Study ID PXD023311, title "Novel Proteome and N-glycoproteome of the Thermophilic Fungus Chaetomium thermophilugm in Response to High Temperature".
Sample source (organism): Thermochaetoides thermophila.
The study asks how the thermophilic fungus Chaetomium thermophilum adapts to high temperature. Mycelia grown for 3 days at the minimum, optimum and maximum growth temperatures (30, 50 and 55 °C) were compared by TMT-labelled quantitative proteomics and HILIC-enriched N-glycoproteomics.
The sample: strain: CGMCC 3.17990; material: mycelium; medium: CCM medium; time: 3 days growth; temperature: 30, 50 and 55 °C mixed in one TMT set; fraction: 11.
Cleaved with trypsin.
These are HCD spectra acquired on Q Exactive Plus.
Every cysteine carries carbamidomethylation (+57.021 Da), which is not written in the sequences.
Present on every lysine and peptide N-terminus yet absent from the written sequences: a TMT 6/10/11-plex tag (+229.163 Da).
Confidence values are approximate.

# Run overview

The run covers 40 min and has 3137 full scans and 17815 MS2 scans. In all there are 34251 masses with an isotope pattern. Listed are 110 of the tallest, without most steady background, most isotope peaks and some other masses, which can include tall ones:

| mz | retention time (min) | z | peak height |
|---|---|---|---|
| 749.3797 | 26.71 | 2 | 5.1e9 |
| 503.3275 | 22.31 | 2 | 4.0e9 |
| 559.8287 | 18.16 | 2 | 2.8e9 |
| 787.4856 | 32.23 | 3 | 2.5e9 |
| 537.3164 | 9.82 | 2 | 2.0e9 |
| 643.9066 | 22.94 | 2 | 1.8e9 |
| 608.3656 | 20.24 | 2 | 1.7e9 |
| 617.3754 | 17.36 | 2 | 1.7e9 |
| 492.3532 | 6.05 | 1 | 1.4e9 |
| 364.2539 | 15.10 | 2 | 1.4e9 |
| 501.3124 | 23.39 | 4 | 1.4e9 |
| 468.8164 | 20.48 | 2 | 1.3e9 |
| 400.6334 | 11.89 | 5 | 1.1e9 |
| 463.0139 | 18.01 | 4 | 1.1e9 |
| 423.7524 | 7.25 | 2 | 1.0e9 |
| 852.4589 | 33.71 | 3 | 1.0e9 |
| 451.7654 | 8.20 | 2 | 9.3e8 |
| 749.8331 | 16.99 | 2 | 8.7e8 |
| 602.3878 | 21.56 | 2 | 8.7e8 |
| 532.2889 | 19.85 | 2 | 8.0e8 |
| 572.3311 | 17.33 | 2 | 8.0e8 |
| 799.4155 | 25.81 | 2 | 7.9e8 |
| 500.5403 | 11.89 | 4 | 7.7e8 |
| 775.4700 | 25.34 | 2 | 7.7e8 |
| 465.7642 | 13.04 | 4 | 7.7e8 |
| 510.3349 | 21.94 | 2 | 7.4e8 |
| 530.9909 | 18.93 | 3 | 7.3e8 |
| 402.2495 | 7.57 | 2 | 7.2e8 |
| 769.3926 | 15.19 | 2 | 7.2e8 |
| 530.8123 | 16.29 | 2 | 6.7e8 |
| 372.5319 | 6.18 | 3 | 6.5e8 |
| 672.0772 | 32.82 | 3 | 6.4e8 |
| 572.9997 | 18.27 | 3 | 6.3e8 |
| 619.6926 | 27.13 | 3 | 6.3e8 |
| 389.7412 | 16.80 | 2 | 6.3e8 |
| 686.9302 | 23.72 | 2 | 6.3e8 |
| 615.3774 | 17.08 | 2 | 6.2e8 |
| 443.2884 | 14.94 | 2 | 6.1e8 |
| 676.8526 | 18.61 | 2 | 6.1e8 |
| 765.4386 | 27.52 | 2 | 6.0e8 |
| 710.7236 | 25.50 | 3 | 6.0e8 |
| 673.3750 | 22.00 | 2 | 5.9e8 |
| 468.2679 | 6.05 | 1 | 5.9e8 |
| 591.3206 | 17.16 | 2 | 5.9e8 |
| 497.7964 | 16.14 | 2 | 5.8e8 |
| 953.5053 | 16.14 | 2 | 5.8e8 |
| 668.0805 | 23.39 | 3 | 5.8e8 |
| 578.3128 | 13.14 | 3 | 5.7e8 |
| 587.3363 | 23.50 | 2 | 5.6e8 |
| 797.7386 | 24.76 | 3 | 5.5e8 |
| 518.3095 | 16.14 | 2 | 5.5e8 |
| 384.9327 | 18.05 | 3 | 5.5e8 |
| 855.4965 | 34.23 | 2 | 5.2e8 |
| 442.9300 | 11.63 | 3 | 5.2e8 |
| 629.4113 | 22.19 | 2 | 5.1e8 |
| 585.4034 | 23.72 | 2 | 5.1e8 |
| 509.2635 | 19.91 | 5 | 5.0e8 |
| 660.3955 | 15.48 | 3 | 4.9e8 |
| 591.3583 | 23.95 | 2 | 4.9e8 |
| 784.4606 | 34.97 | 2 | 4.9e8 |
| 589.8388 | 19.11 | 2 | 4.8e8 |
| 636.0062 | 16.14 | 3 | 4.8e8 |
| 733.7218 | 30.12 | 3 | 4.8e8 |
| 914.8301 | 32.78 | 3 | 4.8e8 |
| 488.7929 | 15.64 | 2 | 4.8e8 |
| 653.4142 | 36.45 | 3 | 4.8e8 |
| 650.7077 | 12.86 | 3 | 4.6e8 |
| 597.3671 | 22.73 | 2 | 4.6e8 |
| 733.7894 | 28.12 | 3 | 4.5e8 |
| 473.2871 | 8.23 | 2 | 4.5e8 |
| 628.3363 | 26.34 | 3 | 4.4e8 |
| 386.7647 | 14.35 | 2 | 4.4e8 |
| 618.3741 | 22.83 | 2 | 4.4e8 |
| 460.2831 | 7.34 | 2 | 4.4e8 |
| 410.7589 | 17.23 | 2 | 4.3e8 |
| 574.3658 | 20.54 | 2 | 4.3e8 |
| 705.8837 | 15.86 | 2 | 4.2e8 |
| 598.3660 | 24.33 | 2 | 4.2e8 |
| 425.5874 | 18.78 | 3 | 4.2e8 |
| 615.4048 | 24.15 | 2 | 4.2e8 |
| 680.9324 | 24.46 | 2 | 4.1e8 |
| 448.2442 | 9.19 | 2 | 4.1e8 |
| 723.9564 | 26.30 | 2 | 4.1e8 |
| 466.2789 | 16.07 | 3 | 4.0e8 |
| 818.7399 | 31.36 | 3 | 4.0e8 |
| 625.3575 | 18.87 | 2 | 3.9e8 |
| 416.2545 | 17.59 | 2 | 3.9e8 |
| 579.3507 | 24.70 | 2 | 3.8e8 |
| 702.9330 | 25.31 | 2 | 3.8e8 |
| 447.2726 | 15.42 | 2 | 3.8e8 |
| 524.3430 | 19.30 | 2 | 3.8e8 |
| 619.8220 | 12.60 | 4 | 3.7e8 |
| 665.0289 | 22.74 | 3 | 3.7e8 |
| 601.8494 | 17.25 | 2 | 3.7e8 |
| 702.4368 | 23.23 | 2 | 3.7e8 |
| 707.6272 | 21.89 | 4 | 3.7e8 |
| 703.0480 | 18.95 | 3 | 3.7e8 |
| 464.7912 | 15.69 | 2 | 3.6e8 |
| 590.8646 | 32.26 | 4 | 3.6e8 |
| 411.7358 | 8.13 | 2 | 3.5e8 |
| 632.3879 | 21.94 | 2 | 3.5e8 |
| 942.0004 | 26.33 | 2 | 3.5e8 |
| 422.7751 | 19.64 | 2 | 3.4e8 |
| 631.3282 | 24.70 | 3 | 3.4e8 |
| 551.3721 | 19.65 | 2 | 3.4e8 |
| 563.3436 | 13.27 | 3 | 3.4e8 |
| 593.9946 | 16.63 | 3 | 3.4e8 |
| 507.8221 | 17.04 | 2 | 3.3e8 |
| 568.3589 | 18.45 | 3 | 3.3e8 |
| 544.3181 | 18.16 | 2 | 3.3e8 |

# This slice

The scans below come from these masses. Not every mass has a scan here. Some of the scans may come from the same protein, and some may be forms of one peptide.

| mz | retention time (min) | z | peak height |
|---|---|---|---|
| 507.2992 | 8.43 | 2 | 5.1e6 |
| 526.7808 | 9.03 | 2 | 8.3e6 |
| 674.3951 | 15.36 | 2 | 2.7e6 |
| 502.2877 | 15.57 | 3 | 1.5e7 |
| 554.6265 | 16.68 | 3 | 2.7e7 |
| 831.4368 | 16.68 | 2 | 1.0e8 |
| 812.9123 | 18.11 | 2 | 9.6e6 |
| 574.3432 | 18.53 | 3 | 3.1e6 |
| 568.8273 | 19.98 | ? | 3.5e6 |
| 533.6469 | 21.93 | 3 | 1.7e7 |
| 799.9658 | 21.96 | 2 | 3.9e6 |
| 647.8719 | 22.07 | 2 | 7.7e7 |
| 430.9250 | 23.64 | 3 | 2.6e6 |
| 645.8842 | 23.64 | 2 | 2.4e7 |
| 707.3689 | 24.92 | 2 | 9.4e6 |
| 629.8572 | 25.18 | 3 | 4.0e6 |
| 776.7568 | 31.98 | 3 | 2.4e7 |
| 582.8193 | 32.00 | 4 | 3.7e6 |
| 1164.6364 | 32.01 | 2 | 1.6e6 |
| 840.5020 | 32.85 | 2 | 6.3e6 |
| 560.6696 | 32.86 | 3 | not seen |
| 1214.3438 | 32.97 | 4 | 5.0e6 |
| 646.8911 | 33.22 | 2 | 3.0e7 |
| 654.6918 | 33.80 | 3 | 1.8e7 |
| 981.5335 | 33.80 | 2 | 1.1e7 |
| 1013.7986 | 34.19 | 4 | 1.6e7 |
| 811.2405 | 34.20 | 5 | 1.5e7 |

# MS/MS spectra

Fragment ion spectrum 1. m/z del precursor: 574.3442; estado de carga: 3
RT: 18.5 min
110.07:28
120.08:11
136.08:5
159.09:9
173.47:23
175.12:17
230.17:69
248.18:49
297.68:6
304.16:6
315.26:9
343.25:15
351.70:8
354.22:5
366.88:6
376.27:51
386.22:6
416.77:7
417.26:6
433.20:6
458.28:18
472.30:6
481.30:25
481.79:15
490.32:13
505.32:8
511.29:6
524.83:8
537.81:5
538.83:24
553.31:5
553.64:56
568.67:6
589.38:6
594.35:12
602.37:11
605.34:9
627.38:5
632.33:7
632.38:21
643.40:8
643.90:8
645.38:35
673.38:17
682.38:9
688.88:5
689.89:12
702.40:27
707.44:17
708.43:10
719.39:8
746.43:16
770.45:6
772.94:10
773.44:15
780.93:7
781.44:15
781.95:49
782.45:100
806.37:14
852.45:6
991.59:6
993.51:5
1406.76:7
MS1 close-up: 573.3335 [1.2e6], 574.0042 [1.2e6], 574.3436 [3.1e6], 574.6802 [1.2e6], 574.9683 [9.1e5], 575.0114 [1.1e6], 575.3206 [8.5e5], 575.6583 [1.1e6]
Fragment ions:
120.08  F immonium
230.17  tag ion
315.26  a1
343.25  b1
376.27  y1
458.28  b2
538.83  b5^2
568.67  parent-17^3
632.38  y7^2
645.38  y4
673.38  b8^2
689.89  y8^2
719.39  b4
Putative peptide: LDNFKPGDK
Reliability: 98%

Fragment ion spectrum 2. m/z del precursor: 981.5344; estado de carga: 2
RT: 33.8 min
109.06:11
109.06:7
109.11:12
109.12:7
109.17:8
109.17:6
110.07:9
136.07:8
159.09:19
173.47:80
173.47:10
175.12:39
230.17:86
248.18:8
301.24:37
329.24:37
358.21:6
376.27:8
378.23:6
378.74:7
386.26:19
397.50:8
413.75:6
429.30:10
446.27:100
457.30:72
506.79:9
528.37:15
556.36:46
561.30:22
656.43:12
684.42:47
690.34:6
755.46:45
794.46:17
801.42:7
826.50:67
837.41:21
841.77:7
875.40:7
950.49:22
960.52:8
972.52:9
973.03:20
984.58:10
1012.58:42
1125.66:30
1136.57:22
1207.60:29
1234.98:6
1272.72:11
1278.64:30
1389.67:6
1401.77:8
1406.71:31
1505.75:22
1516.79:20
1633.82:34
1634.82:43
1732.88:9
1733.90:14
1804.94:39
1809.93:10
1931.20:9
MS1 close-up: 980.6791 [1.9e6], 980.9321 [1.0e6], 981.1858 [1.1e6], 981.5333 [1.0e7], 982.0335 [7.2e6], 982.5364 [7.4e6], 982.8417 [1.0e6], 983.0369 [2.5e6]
Fragment ions:
159.09  W immonium
175.12  y1
230.17  tag ion
301.24  a1
329.24  b1
358.21  y3-17
386.26  b2
429.30  a3
446.27  y4
457.30  b3
528.37  a4
556.36  b4
561.30  y5
656.43  a5
684.42  b5
690.34  y6
755.46  b6
826.50  b7
837.41  y7
950.49  y8
972.52  parent-18^2
973.03  parent-17^2
984.58  a8
1012.58  b8
1125.66  b9
1136.57  y9
1207.60  y10
1272.72  b10
1278.64  y11
1389.67  y12-17
1401.77  b11
1406.71  y12
1516.79  b12
1633.82  y15
1634.82  y15 M+1
Putative peptide: VGAVQAAWIFEDASLR
Reliability: 99%

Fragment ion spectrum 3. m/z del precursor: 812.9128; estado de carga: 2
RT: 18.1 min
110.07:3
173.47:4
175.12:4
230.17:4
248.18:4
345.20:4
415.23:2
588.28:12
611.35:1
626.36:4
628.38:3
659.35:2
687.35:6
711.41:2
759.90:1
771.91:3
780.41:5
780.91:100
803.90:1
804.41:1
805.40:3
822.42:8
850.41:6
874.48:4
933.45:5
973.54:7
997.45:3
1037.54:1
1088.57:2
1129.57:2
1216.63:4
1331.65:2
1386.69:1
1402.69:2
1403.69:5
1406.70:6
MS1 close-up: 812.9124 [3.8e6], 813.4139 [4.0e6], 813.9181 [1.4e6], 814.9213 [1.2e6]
Fragment ions:
175.12  y1
230.17  tag ion
345.20  b1
415.23  y4-17
588.28  b3
611.35  y6-17
628.38  y6
659.35  a4
687.35  b4
711.41  y7-64
780.91  parent-64^2
803.90  parent-18^2
804.41  parent-18^2 M+1
822.42  a5
850.41  b5
874.48  y8-64
933.45  b6-64
973.54  y9-64
997.45  b6
1037.54  y9
1088.57  y10-64
1129.57  b8-64
1216.63  y11-64
Putative peptide: DQDVYM[Oxidation]PVSGLR
Reliability: 99%

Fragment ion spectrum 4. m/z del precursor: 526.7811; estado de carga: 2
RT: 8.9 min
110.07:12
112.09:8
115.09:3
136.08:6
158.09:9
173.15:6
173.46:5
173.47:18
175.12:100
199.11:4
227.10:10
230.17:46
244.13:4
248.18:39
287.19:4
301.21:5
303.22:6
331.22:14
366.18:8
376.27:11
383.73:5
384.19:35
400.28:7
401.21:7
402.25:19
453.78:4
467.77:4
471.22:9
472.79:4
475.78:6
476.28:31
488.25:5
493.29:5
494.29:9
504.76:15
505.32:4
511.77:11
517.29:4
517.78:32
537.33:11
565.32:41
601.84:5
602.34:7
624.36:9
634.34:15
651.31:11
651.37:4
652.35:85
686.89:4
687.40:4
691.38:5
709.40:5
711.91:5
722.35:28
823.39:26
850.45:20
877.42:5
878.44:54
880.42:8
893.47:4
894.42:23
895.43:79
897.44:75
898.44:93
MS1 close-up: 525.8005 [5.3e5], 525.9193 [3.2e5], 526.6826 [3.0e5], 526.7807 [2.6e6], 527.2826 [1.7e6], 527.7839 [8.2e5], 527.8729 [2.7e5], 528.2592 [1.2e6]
Fragment ions:
112.09  R-17 immonium
136.08  Y immonium
158.09  y1-17
175.12  y1
199.11  internal-PE-28
227.10  internal-PE
230.17  tag ion
303.22  a1
331.22  b1
384.19  y3-17
401.21  y3
402.25  b2
471.22  y4-17
488.25  y4
517.78  parent-18^2
537.33  a3
565.32  b3
624.36  a4
634.34  b4-18
651.31  y5
652.35  b4
722.35  y6
850.45  a6
878.44  b6
Putative peptide: TAYSPER
Reliability: 98%

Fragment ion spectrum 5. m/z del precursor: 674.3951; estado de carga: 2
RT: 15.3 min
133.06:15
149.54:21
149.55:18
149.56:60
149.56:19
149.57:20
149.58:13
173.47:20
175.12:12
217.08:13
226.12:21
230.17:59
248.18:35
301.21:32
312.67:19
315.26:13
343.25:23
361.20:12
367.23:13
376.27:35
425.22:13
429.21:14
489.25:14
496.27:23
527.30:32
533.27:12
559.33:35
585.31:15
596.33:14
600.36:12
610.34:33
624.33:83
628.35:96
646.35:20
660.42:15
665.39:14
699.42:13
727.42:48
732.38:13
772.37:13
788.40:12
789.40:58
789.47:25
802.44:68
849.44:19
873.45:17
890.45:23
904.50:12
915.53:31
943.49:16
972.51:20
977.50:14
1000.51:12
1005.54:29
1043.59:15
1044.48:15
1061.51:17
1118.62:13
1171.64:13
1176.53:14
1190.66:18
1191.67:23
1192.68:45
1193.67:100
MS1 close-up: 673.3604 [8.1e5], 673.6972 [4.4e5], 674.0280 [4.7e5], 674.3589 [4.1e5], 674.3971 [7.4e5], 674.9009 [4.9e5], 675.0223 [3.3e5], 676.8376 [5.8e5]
Fragment ions:
230.17  tag ion
315.26  a1
343.25  b1
376.27  y1
559.33  b3
660.42  y5
665.39  parent-18^2
789.47  y6
873.45  b7
904.50  y7
972.51  b8
1005.54  y8
Putative peptide: LTDEGGAVK
Reliability: 85%

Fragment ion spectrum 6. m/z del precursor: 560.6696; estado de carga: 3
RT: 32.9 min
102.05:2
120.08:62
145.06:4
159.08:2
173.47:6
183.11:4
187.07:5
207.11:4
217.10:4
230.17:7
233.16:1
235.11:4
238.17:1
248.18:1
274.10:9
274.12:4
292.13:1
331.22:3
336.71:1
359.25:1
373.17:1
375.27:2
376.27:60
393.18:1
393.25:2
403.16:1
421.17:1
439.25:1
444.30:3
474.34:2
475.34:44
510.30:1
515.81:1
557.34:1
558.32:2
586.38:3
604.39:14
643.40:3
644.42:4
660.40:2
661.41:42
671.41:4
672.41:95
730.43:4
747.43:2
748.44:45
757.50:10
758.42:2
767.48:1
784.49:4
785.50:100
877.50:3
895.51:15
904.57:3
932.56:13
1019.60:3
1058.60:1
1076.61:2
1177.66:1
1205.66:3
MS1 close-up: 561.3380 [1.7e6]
Fragment ions:
102.05  E immonium
120.08  F immonium
145.06  internal-SG
159.08  internal-GE-28
187.07  internal-GE
207.11  internal-FS-28
217.10  internal-FS-18
230.17  tag ion
235.11  internal-FS
238.17  y2^2
274.10  internal-SGE
274.12  internal-FSG-18
292.13  internal-FSG
331.22  b1
359.25  y1-17
373.17  internal-SGEV
376.27  y1
421.17  internal-FSGE
439.25  y6-18^2
444.30  b2
475.34  y2
586.38  y3-18
604.39  y3
643.40  y4-18
644.42  a4
661.41  y4
672.41  b4
730.43  y5-18
748.44  y5
757.50  a5
767.48  b5-18
785.50  b5
877.50  y6-18
895.51  y6
904.57  a6
932.56  b6
1019.60  b7
1058.60  b8-18
1076.61  b8
1177.66  a9
1205.66  b9
Putative peptide: TLDLLFSGEVK
Reliability: 99%

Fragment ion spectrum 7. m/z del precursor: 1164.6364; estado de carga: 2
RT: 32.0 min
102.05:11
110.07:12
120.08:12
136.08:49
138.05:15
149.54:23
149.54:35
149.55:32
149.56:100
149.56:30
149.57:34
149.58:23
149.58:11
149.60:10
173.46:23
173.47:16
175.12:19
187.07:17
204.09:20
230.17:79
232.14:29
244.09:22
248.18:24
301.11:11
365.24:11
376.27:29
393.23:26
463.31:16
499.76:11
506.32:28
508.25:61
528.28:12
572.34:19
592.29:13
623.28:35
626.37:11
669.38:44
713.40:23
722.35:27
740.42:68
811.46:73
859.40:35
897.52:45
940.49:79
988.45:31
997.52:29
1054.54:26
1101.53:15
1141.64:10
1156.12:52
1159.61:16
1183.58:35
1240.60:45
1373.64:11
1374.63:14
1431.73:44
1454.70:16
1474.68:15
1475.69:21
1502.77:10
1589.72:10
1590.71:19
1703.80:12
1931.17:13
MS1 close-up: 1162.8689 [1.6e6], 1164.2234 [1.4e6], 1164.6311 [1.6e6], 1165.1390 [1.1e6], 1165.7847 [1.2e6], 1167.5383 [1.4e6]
Fragment ions:
102.05  E immonium
120.08  F immonium
136.08  Y immonium
230.17  tag ion
376.27  y1
463.31  y2
572.34  b3
626.37  y3
713.40  y4
897.52  y6
1156.12  parent-17^2
1159.61  y8
1431.73  b10
1502.77  b11
Putative peptide: RADEINQIFDAISYSK
Reliability: 99%

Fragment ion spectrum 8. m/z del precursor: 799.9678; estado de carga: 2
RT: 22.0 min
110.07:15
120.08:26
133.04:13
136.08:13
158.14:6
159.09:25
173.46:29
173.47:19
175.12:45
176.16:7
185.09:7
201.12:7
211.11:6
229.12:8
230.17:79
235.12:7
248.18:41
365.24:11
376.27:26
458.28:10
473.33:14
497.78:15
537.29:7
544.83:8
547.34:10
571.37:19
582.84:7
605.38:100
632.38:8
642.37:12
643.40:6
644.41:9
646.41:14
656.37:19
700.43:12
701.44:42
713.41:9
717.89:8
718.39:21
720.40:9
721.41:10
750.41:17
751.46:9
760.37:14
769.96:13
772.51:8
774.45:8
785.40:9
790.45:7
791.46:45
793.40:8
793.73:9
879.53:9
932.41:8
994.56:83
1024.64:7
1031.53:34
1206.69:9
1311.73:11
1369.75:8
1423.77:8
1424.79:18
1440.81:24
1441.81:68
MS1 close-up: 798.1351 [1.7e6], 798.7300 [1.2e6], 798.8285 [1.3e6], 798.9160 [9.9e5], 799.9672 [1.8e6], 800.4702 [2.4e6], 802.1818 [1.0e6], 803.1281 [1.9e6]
Fragment ions:
120.08  F immonium
136.08  Y immonium
175.12  y1
230.17  tag ion
365.24  a1
497.78  b4^2
582.84  b6^2
605.38  y5
656.37  b7^2
720.40  y6
791.46  parent-17^2
879.53  b3
994.56  b4
1206.69  y8
1311.73  b7
Putative peptide: YKEDLGFIR
Reliability: 99%

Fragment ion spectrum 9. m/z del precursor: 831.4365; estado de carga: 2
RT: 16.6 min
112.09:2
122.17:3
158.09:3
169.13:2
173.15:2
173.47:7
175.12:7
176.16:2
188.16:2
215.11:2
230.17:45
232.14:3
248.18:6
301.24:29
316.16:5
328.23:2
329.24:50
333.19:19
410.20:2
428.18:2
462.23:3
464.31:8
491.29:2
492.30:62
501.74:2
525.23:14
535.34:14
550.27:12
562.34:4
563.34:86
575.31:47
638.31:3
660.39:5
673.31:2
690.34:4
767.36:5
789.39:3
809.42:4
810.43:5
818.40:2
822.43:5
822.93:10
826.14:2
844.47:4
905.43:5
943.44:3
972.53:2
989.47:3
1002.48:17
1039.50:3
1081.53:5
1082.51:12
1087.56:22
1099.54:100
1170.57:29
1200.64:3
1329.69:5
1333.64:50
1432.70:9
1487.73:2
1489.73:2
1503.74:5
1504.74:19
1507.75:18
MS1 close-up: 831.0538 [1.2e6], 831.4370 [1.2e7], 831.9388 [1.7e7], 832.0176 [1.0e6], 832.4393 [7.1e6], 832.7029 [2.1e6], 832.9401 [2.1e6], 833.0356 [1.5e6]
Fragment ions:
112.09  R-17 immonium
158.09  y1-17
175.12  y1
215.11  y2-17
230.17  tag ion
232.14  y2
301.24  a1
316.16  y3-17
329.24  b1
333.19  y3
410.20  internal-PPSQ
428.18  internal-PSQD
462.23  y4
464.31  a2
492.30  b2
501.74  y9^2
525.23  internal-PPSQD
535.34  a3
550.27  y10^2
563.34  b3
575.31  y5
638.31  internal-PPSQDI
660.39  b4
673.31  y6-17
690.34  y6
818.40  y7
822.43  parent-18^2
822.93  parent-17^2
844.47  b6
905.43  y8
972.53  b7
1002.48  y9
1081.53  y10-18
1082.51  y10-17
1087.56  b8
1099.54  y10
1170.57  y11
1200.64  b9
1329.69  b10
1333.64  y12
Putative peptide: VYAPPSQDIETGR
Reliability: 99%

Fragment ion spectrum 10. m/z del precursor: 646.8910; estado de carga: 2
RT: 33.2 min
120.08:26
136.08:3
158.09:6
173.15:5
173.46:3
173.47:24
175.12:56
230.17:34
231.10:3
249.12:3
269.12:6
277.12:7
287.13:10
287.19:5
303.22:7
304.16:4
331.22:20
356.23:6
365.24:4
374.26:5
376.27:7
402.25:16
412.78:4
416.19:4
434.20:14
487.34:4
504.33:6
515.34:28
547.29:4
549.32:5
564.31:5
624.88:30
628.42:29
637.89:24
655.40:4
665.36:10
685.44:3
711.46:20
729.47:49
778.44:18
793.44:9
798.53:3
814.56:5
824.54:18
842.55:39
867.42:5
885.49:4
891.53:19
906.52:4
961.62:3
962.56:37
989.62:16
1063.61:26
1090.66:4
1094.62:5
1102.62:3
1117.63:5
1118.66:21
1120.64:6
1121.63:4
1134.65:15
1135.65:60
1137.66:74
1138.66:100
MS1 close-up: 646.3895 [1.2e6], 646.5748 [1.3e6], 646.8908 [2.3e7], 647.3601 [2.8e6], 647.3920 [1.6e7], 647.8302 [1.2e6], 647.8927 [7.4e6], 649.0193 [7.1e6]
Fragment ions:
120.08  F immonium
158.09  y1-17
175.12  y1
230.17  tag ion
249.12  internal-FE-28
277.12  internal-FE
287.13  y2-17
303.22  a1
304.16  y2
331.22  b1
374.26  a2
402.25  b2
434.20  y3-17
487.34  a3
515.34  b3
547.29  y4-17
564.31  y4
628.42  b4
637.89  parent-18^2
665.36  y5
711.46  b5-18
729.47  b5
778.44  y6
814.56  a6
824.54  b6-18
842.55  b6
891.53  y7
961.62  a7
962.56  y8
989.62  b7
1090.66  a8
1118.66  b8
Putative peptide: TALLTLFER
Reliability: 99%

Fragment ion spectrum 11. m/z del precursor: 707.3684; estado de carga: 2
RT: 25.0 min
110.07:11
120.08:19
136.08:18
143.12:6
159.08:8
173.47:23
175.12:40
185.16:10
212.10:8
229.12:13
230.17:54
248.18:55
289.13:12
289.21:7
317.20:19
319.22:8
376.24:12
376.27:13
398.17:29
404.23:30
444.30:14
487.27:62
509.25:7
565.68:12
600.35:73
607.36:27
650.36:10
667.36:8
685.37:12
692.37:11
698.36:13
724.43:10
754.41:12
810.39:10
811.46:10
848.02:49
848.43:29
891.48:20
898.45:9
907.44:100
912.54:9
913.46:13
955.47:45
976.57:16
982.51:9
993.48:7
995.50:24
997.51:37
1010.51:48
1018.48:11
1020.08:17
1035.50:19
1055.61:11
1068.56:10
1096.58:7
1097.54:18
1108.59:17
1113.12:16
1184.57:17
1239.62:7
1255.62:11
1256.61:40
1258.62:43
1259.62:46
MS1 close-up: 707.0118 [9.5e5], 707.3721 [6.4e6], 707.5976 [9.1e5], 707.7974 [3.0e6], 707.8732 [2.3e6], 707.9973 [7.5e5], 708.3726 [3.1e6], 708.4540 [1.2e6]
Fragment ions:
120.08  F immonium
136.08  Y immonium
175.12  y1
230.17  tag ion
289.13  y2-17
289.21  a1
317.20  b1
376.24  a2
404.23  b2
667.36  b5-18
685.37  b5
698.36  parent-18^2
848.43  b6
913.46  y7
993.48  y8-17
995.50  b7
1010.51  y8
1097.54  y9
1108.59  b8
1239.62  b9
Putative peptide: SSPPSYFLMR
Reliability: 99%

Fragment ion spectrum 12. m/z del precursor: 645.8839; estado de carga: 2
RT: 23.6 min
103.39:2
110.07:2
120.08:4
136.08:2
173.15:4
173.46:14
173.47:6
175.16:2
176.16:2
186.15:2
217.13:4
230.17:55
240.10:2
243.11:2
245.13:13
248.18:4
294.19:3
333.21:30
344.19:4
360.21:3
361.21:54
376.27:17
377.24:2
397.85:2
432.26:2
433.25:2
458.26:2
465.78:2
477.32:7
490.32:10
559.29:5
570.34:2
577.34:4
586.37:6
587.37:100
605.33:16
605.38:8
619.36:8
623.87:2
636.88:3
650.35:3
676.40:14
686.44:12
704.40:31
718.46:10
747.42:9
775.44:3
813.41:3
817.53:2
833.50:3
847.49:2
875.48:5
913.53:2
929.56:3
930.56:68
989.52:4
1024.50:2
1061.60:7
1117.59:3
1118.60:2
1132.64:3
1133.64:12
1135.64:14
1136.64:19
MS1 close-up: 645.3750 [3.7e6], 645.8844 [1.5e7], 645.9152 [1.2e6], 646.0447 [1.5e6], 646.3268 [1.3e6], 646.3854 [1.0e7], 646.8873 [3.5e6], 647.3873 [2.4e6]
Fragment ions:
120.08  F immonium
217.13  internal-PF-28
230.17  tag ion
245.13  internal-PF
333.21  a1
344.19  internal-PFV
361.21  b1
376.27  y1
458.26  b2
465.78  y6^2
490.32  y2
570.34  y3-17
577.34  a3
587.37  y3
605.33  b3
636.88  parent-18^2
676.40  a4
686.44  y4
704.40  b4
833.50  y5
913.53  y6-17
930.56  y6
Putative peptide: MPFVPNK
Reliability: 99%

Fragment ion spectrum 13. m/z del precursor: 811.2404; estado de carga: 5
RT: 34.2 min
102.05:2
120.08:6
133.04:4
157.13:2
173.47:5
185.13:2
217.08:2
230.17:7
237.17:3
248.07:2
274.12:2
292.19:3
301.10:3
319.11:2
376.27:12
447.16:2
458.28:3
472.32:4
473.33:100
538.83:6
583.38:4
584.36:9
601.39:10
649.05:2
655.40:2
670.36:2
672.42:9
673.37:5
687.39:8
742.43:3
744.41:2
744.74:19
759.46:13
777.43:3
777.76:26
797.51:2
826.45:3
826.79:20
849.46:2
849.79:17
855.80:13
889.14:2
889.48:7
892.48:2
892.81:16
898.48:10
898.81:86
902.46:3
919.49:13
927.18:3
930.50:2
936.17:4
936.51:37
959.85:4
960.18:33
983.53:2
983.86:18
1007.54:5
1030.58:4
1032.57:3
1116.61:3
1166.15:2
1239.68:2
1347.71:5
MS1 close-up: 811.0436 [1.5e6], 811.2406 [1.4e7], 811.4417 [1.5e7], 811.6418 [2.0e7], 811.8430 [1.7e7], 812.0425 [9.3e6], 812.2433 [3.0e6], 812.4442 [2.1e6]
Against scan 1, this peptide measures about 2331.15 Da heavier. Recurring here: scan 1's b2, b5^2, b8^2 and y1.
Fragment ions:
102.05  E immonium
120.08  F immonium
133.04  C(cam) immonium
157.13  internal-LA-28
185.13  internal-LA
217.08  internal-SE
230.17  tag ion
237.17  y2^2
248.07  internal-CS
274.12  internal-LC
301.10  internal-CSA-18
319.11  internal-CSA
376.27  y1
447.16  internal-CSAQ
458.28  b2
473.33  y2
538.83  b5^2
583.38  y3-18
584.36  y3-17
601.39  y3
649.05  b11^3
655.40  y4-17
672.42  y4
673.37  b8^2
687.39  b12^3
742.43  y5-17
744.41  y12^2
744.74  b14^3
759.46  y5
777.76  b15^3
826.79  b16^3
855.80  b17^3
898.81  b18^3
902.46  y6-17
919.49  y6
936.51  b19^3
960.18  b20^3
983.86  b21^3
1007.54  b22^3
1030.58  b12^2
1032.57  y7
1116.61  b14^2
1166.15  b15^2
1239.68  b16^2
1347.71  b18^2
Putative peptide: LDNFKPGDKLEDGDVFSELAAALCSAQPK
Reliability: 99%

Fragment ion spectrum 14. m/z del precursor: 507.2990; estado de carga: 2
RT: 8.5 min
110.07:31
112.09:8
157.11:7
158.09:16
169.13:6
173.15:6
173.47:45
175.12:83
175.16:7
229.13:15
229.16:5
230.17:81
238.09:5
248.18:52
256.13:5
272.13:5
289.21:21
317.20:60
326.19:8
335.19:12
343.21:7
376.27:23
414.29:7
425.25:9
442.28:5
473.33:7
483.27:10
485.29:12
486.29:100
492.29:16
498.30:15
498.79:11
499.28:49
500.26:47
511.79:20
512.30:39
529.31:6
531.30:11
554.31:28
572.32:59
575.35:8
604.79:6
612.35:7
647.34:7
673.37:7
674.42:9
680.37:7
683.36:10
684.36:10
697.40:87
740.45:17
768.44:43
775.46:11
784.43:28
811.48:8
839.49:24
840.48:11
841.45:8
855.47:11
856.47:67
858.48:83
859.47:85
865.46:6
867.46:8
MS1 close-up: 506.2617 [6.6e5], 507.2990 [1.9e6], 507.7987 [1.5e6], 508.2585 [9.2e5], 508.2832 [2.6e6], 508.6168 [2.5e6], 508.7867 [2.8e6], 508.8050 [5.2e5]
Fragment ions:
112.09  R-17 immonium
157.11  y1-18
158.09  y1-17
175.12  y1
229.13  y2-17
230.17  tag ion
256.13  internal-PAS
289.21  a1
317.20  b1
425.25  y4-17
442.28  y4
485.29  b3
498.30  parent-18^2
529.31  y5
554.31  b4-18
572.32  b4
680.37  y7-17
697.40  y7
740.45  a6
768.44  b6
811.48  a7
839.49  b7
Putative peptide: SPASPVAR
Reliability: 98%

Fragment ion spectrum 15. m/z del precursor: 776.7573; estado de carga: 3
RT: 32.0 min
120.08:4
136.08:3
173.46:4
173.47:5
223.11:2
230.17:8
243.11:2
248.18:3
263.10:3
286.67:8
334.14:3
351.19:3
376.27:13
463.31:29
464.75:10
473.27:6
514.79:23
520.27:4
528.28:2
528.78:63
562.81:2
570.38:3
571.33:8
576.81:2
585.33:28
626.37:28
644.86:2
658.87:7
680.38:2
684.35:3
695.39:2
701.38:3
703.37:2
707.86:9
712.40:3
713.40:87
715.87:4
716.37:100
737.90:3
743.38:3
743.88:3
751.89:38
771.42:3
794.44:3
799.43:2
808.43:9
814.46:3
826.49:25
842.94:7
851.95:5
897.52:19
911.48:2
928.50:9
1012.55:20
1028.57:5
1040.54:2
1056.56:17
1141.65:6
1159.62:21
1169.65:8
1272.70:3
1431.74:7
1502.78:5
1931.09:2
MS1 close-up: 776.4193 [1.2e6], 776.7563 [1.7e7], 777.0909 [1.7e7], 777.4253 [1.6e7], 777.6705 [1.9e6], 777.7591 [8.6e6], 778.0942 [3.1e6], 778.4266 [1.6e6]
Same neutral mass as scan 7, in a different charge state and at about the same time. Recurring here: that scan's b10, b11, y1, y2, y3, y4, y6 and y8.
Fragment ions:
120.08  F immonium
136.08  Y immonium
230.17  tag ion
243.11  internal-NQ
263.10  internal-FD
286.67  b3^2
334.14  internal-FDA
351.19  b4^2
376.27  y1
463.31  y2
464.75  b6^2
520.27  b7-17^2
528.78  b7^2
576.81  b8-17^2
585.33  b8^2
626.37  y3
658.87  b9^2
684.35  b4-17
695.39  y4-18
701.38  b4
707.86  b10-17^2
713.40  y4
716.37  b10^2
743.38  b11-17^2
743.88  b11-17^2 M+1
751.89  b11^2
799.43  b12-18^2
808.43  b12^2
814.46  b5
826.49  y5
842.94  b13-18^2
851.95  b13^2
897.52  y6
911.48  b6-17
928.50  b6
1012.55  y7
1028.57  a7
1056.56  b7
1141.65  a8
1159.62  y8
1169.65  b8
1272.70  y9
1431.74  b10
1502.78  b11
Putative peptide: RADEINQIFDAISYSK
Reliability: 99%

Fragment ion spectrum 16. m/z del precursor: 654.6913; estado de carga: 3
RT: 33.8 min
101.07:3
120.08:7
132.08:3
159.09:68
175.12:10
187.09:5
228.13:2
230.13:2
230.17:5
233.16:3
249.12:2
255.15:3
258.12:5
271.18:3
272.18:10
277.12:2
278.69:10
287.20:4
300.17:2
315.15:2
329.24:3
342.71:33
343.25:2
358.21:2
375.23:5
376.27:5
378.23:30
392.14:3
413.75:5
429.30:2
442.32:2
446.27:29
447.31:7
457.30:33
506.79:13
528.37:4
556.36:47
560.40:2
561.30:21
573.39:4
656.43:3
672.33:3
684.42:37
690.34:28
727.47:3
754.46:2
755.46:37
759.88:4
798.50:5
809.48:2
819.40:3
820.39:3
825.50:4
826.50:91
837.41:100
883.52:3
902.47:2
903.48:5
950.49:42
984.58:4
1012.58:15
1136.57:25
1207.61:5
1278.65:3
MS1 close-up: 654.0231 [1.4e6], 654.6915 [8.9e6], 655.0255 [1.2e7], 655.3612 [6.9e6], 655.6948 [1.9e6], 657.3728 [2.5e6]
The same neutral mass as scan 2, at another charge and at about the same time. Shared peaks include scan 2's y4, y5, y6, y7, y8, y9, y10 and y11.
Fragment ions:
101.07  Q immonium
120.08  F immonium
159.09  W immonium
175.12  y1
228.13  internal-VQ
230.13  internal-AW-28
230.17  tag ion
249.12  internal-FE-28
258.12  internal-AW
271.18  y2-17
272.18  internal-WI-28
277.12  internal-FE
300.17  internal-WI
329.24  b1
358.21  y3-17
375.23  y3
392.14  internal-FED
429.30  a3
446.27  y4
457.30  b3
528.37  a4
556.36  b4
561.30  y5
656.43  a5
672.33  y6-18
684.42  b5
690.34  y6
727.47  a6
755.46  b6
798.50  a7
819.40  y7-18
820.39  y7-17
826.50  b7
837.41  y7
950.49  y8
984.58  a8
1012.58  b8
1136.57  y9
1207.61  y10
1278.65  y11
Putative peptide: VGAVQAAWIFEDASLR
Reliability: 99%

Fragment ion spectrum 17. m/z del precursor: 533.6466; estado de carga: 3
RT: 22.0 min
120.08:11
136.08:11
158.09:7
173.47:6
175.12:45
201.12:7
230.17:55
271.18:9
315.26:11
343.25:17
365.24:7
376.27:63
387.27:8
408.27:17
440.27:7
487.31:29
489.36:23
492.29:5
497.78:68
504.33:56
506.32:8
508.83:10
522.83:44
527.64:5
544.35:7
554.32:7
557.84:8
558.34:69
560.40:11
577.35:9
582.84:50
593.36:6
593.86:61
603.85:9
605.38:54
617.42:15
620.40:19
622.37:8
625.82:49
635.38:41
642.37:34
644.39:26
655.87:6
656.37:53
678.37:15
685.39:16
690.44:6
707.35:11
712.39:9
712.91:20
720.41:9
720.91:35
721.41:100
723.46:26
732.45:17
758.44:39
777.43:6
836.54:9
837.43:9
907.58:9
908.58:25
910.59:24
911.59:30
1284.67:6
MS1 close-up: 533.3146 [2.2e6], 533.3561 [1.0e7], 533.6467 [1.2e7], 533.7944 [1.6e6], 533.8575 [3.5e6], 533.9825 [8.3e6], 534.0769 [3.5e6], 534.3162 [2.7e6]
The same neutral mass as scan 8, in a different charge state and at about the same time. Shared peaks include scan 8's b4^2, b6^2, b7^2, y1, y5 and y6.
Fragment ions:
120.08  F immonium
136.08  Y immonium
158.09  y1-17
175.12  y1
230.17  tag ion
271.18  y2-17
365.24  a1
440.27  b3^2
492.29  y4
497.78  b4^2
527.64  parent-18^3
554.32  b5^2
582.84  b6^2
603.85  y8^2
605.38  y5
656.37  b7^2
712.91  b8^2
720.41  y6
Putative peptide: YKEDLGFIR
Reliability: 99%

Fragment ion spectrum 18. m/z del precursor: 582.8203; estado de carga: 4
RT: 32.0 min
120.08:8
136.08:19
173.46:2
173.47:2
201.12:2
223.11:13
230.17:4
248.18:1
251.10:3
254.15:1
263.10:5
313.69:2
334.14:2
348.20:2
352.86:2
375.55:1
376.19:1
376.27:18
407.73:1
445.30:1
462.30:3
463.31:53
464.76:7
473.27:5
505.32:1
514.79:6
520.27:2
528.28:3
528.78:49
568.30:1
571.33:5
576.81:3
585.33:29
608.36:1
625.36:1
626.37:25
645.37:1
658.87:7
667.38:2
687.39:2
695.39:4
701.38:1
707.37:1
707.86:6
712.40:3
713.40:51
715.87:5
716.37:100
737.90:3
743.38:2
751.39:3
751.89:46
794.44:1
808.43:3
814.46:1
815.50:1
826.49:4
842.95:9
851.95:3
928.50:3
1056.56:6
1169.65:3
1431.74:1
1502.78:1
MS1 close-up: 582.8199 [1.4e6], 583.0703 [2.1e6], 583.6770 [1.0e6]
The same neutral mass as scan 15, in a different charge state and at about the same time. Shared peaks include scan 15's b11^2, b12^2, b13^2, y1, y2, y3, y4 and y5.
Fragment ions:
120.08  F immonium
136.08  Y immonium
201.12  internal-IS
223.11  internal-SY-28
230.17  tag ion
251.10  internal-SY
263.10  internal-FD
313.69  y3^2
334.14  internal-FDA
348.20  y4-18^2
376.19  internal-IFD
376.27  y1
407.73  b5^2
445.30  y2-18
463.31  y2
464.76  b6^2
520.27  b7-17^2
528.78  b7^2
576.81  b8-17^2
585.33  b8^2
608.36  y3-18
626.37  y3
695.39  y4-18
701.38  b4
707.37  b10-18^2
707.86  b10-17^2
713.40  y4
716.37  b10^2
743.38  b11-17^2
751.89  b11^2
808.43  b12^2
814.46  b5
826.49  y5
842.95  b13-18^2
851.95  b13^2
928.50  b6
1056.56  b7
1169.65  b8
1431.74  b10
1502.78  b11
Putative peptide: RADEINQIFDAISYSK
Reliability: 99%

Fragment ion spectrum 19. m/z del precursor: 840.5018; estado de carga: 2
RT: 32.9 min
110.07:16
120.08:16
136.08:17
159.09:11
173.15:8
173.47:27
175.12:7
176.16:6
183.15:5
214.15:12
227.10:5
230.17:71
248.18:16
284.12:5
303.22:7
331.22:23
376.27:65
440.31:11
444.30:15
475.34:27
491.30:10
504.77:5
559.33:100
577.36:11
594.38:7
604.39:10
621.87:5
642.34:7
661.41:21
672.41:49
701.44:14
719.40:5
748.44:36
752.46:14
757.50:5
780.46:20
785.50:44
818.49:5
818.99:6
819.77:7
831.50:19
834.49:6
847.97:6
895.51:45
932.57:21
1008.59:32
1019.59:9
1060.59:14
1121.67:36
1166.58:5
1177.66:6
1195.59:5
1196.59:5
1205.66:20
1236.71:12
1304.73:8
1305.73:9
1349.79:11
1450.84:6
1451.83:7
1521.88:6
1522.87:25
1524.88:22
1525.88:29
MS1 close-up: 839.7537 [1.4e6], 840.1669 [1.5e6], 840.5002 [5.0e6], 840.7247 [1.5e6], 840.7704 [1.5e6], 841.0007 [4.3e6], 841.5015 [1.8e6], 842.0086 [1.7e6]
Same neutral mass as scan 6, at another charge and at about the same time. Recurring here: scan 6's b7, b9, y1, y2, y3, y4, y5 and y6.
Fragment ions:
120.08  F immonium
230.17  tag ion
303.22  a1
331.22  b1
376.27  y1
444.30  b2
475.34  y2
559.33  b3
604.39  y3
661.41  y4
672.41  b4
748.44  y5
757.50  a5
785.50  b5
831.50  parent-18^2
895.51  y6
932.57  b6
1008.59  y7
1019.59  b7
1121.67  y8
1177.66  a9
1205.66  b9
1236.71  y9
1304.73  b10
1305.73  b10 M+1
1349.79  y10
Putative peptide: TLDLLFSGEVK
Reliability: 99%

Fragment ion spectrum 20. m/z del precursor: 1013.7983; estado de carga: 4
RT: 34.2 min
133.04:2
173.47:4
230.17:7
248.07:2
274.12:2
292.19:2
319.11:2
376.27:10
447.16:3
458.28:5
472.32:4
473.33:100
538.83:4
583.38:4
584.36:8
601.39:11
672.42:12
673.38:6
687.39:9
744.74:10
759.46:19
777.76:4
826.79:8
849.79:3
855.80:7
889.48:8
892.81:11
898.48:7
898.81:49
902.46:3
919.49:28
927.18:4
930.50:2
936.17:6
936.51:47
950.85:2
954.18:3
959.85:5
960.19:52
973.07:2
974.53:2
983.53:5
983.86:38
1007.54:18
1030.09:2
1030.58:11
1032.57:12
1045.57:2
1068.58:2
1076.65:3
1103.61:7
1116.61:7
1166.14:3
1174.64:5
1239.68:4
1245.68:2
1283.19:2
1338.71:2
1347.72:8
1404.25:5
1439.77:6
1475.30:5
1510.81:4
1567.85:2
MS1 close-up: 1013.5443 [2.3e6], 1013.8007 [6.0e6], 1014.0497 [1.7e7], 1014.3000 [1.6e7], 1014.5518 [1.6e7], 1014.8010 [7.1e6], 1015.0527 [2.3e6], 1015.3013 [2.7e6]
The same neutral mass as scan 13, at another charge and at about the same time. Recurring here: that scan's b22^3, y1, y2, y3, y4, y5, y6 and y7.
Fragment ions:
133.04  C(cam) immonium
230.17  tag ion
248.07  internal-CS
274.12  internal-LC
319.11  internal-CSA
376.27  y1
447.16  internal-CSAQ
458.28  b2
473.33  y2
538.83  b5^2
583.38  y3-18
584.36  y3-17
601.39  y3
672.42  y4
673.38  b8^2
687.39  b12^3
744.74  b14^3
759.46  y5
777.76  b15^3
826.79  b16^3
855.80  b17^3
898.81  b18^3
902.46  y6-17
919.49  y6
936.51  b19^3
960.19  b20^3
973.07  b11^2
983.86  b21^3
1007.54  b22^3
1030.58  b12^2
1032.57  y7
1076.65  b5
1103.61  y8
1116.61  b14^2
1166.14  b15^2
1174.64  y9
1239.68  b16^2
1245.68  y10
1283.19  b17^2
1338.71  b18-18^2
1347.72  b18^2
1404.25  b19^2
1439.77  b20^2
1475.30  b21^2
1510.81  b22^2
Putative peptide: LDNFKPGDKLEDGDVFSELAAALCSAQPK
Reliability: 99%

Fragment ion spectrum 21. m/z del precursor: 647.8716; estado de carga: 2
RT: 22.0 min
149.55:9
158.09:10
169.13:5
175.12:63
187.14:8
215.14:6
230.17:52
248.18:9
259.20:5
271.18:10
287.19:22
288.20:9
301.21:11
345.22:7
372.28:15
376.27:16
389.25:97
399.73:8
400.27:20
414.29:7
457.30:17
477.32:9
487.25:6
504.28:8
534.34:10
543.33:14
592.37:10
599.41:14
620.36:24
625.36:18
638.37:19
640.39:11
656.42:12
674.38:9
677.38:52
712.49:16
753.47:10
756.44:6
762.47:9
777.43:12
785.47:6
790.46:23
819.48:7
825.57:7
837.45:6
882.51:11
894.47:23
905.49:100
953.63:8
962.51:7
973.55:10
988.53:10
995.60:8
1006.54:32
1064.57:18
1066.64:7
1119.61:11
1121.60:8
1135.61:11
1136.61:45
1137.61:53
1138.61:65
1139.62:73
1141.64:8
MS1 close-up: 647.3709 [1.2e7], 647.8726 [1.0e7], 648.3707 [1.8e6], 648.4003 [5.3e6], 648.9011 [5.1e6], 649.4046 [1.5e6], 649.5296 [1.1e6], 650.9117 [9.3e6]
Fragment ions:
158.09  y1-17
175.12  y1
187.14  internal-TI-28
215.14  internal-TI
230.17  tag ion
259.20  a1
271.18  y2-17
287.19  b1
288.20  y2
372.28  a2
389.25  y3
400.27  b2
457.30  b3
487.25  y4-17
504.28  y4
592.37  a4
620.36  b4
638.37  parent-18^2
674.38  y6
677.38  b5
762.47  a6
790.46  b6
837.45  y7
894.47  y8
905.49  b7
988.53  b8-18
1006.54  b8
Putative peptide: GLGYGIDTIR with an M+1 precursor
Reliability: 99%

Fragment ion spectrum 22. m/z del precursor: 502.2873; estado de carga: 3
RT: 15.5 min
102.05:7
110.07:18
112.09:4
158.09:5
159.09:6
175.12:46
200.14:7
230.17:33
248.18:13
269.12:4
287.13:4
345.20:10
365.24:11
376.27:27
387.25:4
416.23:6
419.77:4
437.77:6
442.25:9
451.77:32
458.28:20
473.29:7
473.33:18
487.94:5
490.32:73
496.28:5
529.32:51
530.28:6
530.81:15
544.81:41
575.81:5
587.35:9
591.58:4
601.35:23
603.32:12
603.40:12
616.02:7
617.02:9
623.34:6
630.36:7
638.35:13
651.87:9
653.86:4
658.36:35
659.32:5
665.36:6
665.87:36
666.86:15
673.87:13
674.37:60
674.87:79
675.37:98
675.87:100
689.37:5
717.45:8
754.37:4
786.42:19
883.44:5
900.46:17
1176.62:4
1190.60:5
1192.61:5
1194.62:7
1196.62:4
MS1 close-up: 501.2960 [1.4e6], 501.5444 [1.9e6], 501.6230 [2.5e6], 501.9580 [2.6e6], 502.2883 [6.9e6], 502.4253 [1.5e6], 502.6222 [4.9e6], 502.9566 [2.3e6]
Fragment ions:
102.05  E immonium
112.09  R-17 immonium
158.09  y1-17
159.09  W immonium
175.12  y1
230.17  tag ion
287.13  y2-17
387.25  b3^2
416.23  b2
451.77  b4^2
496.28  parent-18^3
544.81  b5^2
601.35  b6^2
603.32  y4
665.87  b7^2
Putative peptide: GEKEWIER
Reliability: 85%

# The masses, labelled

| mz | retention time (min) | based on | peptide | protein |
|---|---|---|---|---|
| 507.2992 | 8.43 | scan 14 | SPASPVAR | Uncharacterized protein (G0SCI4) |
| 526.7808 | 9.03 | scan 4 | TAYSPER | Aminopeptidase (G0SGR7) |
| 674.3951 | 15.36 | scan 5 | LTDEGGAVK | Aminopeptidase (G0SGR7) |
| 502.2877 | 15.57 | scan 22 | GEKEWIER | Uncharacterized protein (G0SCI4) |
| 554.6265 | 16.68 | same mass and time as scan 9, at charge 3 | VYAPPSQDIETGR | Aminopeptidase (G0SGR7) |
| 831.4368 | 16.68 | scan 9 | VYAPPSQDIETGR | Aminopeptidase (G0SGR7) |
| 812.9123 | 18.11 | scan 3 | DQDVYM[Oxidation]PVSGLR | Aminopeptidase (G0SGR7) |
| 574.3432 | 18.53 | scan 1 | LDNFKPGDK | Putative ADP-ribosylation factor-binding protein (G0S2J7) |
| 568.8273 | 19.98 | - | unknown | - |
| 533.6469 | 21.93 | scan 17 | YKEDLGFIR | Putative ADP-ribosylation factor-binding protein (G0S2J7) |
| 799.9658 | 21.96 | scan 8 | YKEDLGFIR | Putative ADP-ribosylation factor-binding protein (G0S2J7) |
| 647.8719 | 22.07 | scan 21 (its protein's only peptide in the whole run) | GLGYGIDTIR with an M+1 precursor | 2-oxoisovalerate dehydrogenase subunit alpha (G0S8V2) (rests on one peptide) |
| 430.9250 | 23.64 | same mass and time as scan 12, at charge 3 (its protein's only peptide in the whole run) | MPFVPNK | Aminomethyltransferase (G0S0G0) (rests on one peptide) |
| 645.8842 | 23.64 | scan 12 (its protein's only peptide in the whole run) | MPFVPNK | Aminomethyltransferase (G0S0G0) (rests on one peptide) |
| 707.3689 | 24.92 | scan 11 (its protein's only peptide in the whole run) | SSPPSYFLMR | Putative transcription factor (G0S7M9) (rests on one peptide) |
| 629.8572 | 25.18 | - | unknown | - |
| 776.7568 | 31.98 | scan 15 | RADEINQIFDAISYSK | Aminopeptidase (G0SGR7) |
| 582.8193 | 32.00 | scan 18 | RADEINQIFDAISYSK | Aminopeptidase (G0SGR7) |
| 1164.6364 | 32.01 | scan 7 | RADEINQIFDAISYSK | Aminopeptidase (G0SGR7) |
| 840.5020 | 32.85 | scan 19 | TLDLLFSGEVK | Aminopeptidase (G0SGR7) |
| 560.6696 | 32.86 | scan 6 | TLDLLFSGEVK | Aminopeptidase (G0SGR7) |
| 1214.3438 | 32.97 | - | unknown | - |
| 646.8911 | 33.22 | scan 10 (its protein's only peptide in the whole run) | TALLTLFER | Signal recognition particle receptor subunit beta (G0S401) (rests on one peptide) |
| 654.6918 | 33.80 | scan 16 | VGAVQAAWIFEDASLR | Aminopeptidase (G0SGR7) |
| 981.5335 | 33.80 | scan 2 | VGAVQAAWIFEDASLR | Aminopeptidase (G0SGR7) |
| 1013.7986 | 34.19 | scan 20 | LDNFKPGDKLEDGDVFSELAAALCSAQPK | Putative ADP-ribosylation factor-binding protein (G0S2J7) |
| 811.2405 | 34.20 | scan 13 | LDNFKPGDKLEDGDVFSELAAALCSAQPK | Putative ADP-ribosylation factor-binding protein (G0S2J7) |

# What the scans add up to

- Scans 1, 8, 13, 17 and 20: 3 peptides of Putative ADP-ribosylation factor-binding protein (CTHT_0017470, G0S2J7, Chaetomium thermophilum). These scans cover residues 146-154 and 257-285 of its 644 residues.
- Scans 2, 3, 4, 5, 6, 7, 9, 15, 16, 18 and 19: 7 peptides of Aminopeptidase (CTHT_0067310, G0SGR7, Chaetomium thermophilum). These scans cover residues 7-15, 239-251, 397-412, 557-563, 625-640 and 764-786 of its 885 residues.
- Scans 14 and 22: 2 peptides of Uncharacterized protein (CTHT_0057340, G0SCI4, Chaetomium thermophilum). These scans cover residues 165-172 and 323-330 of its 414 residues.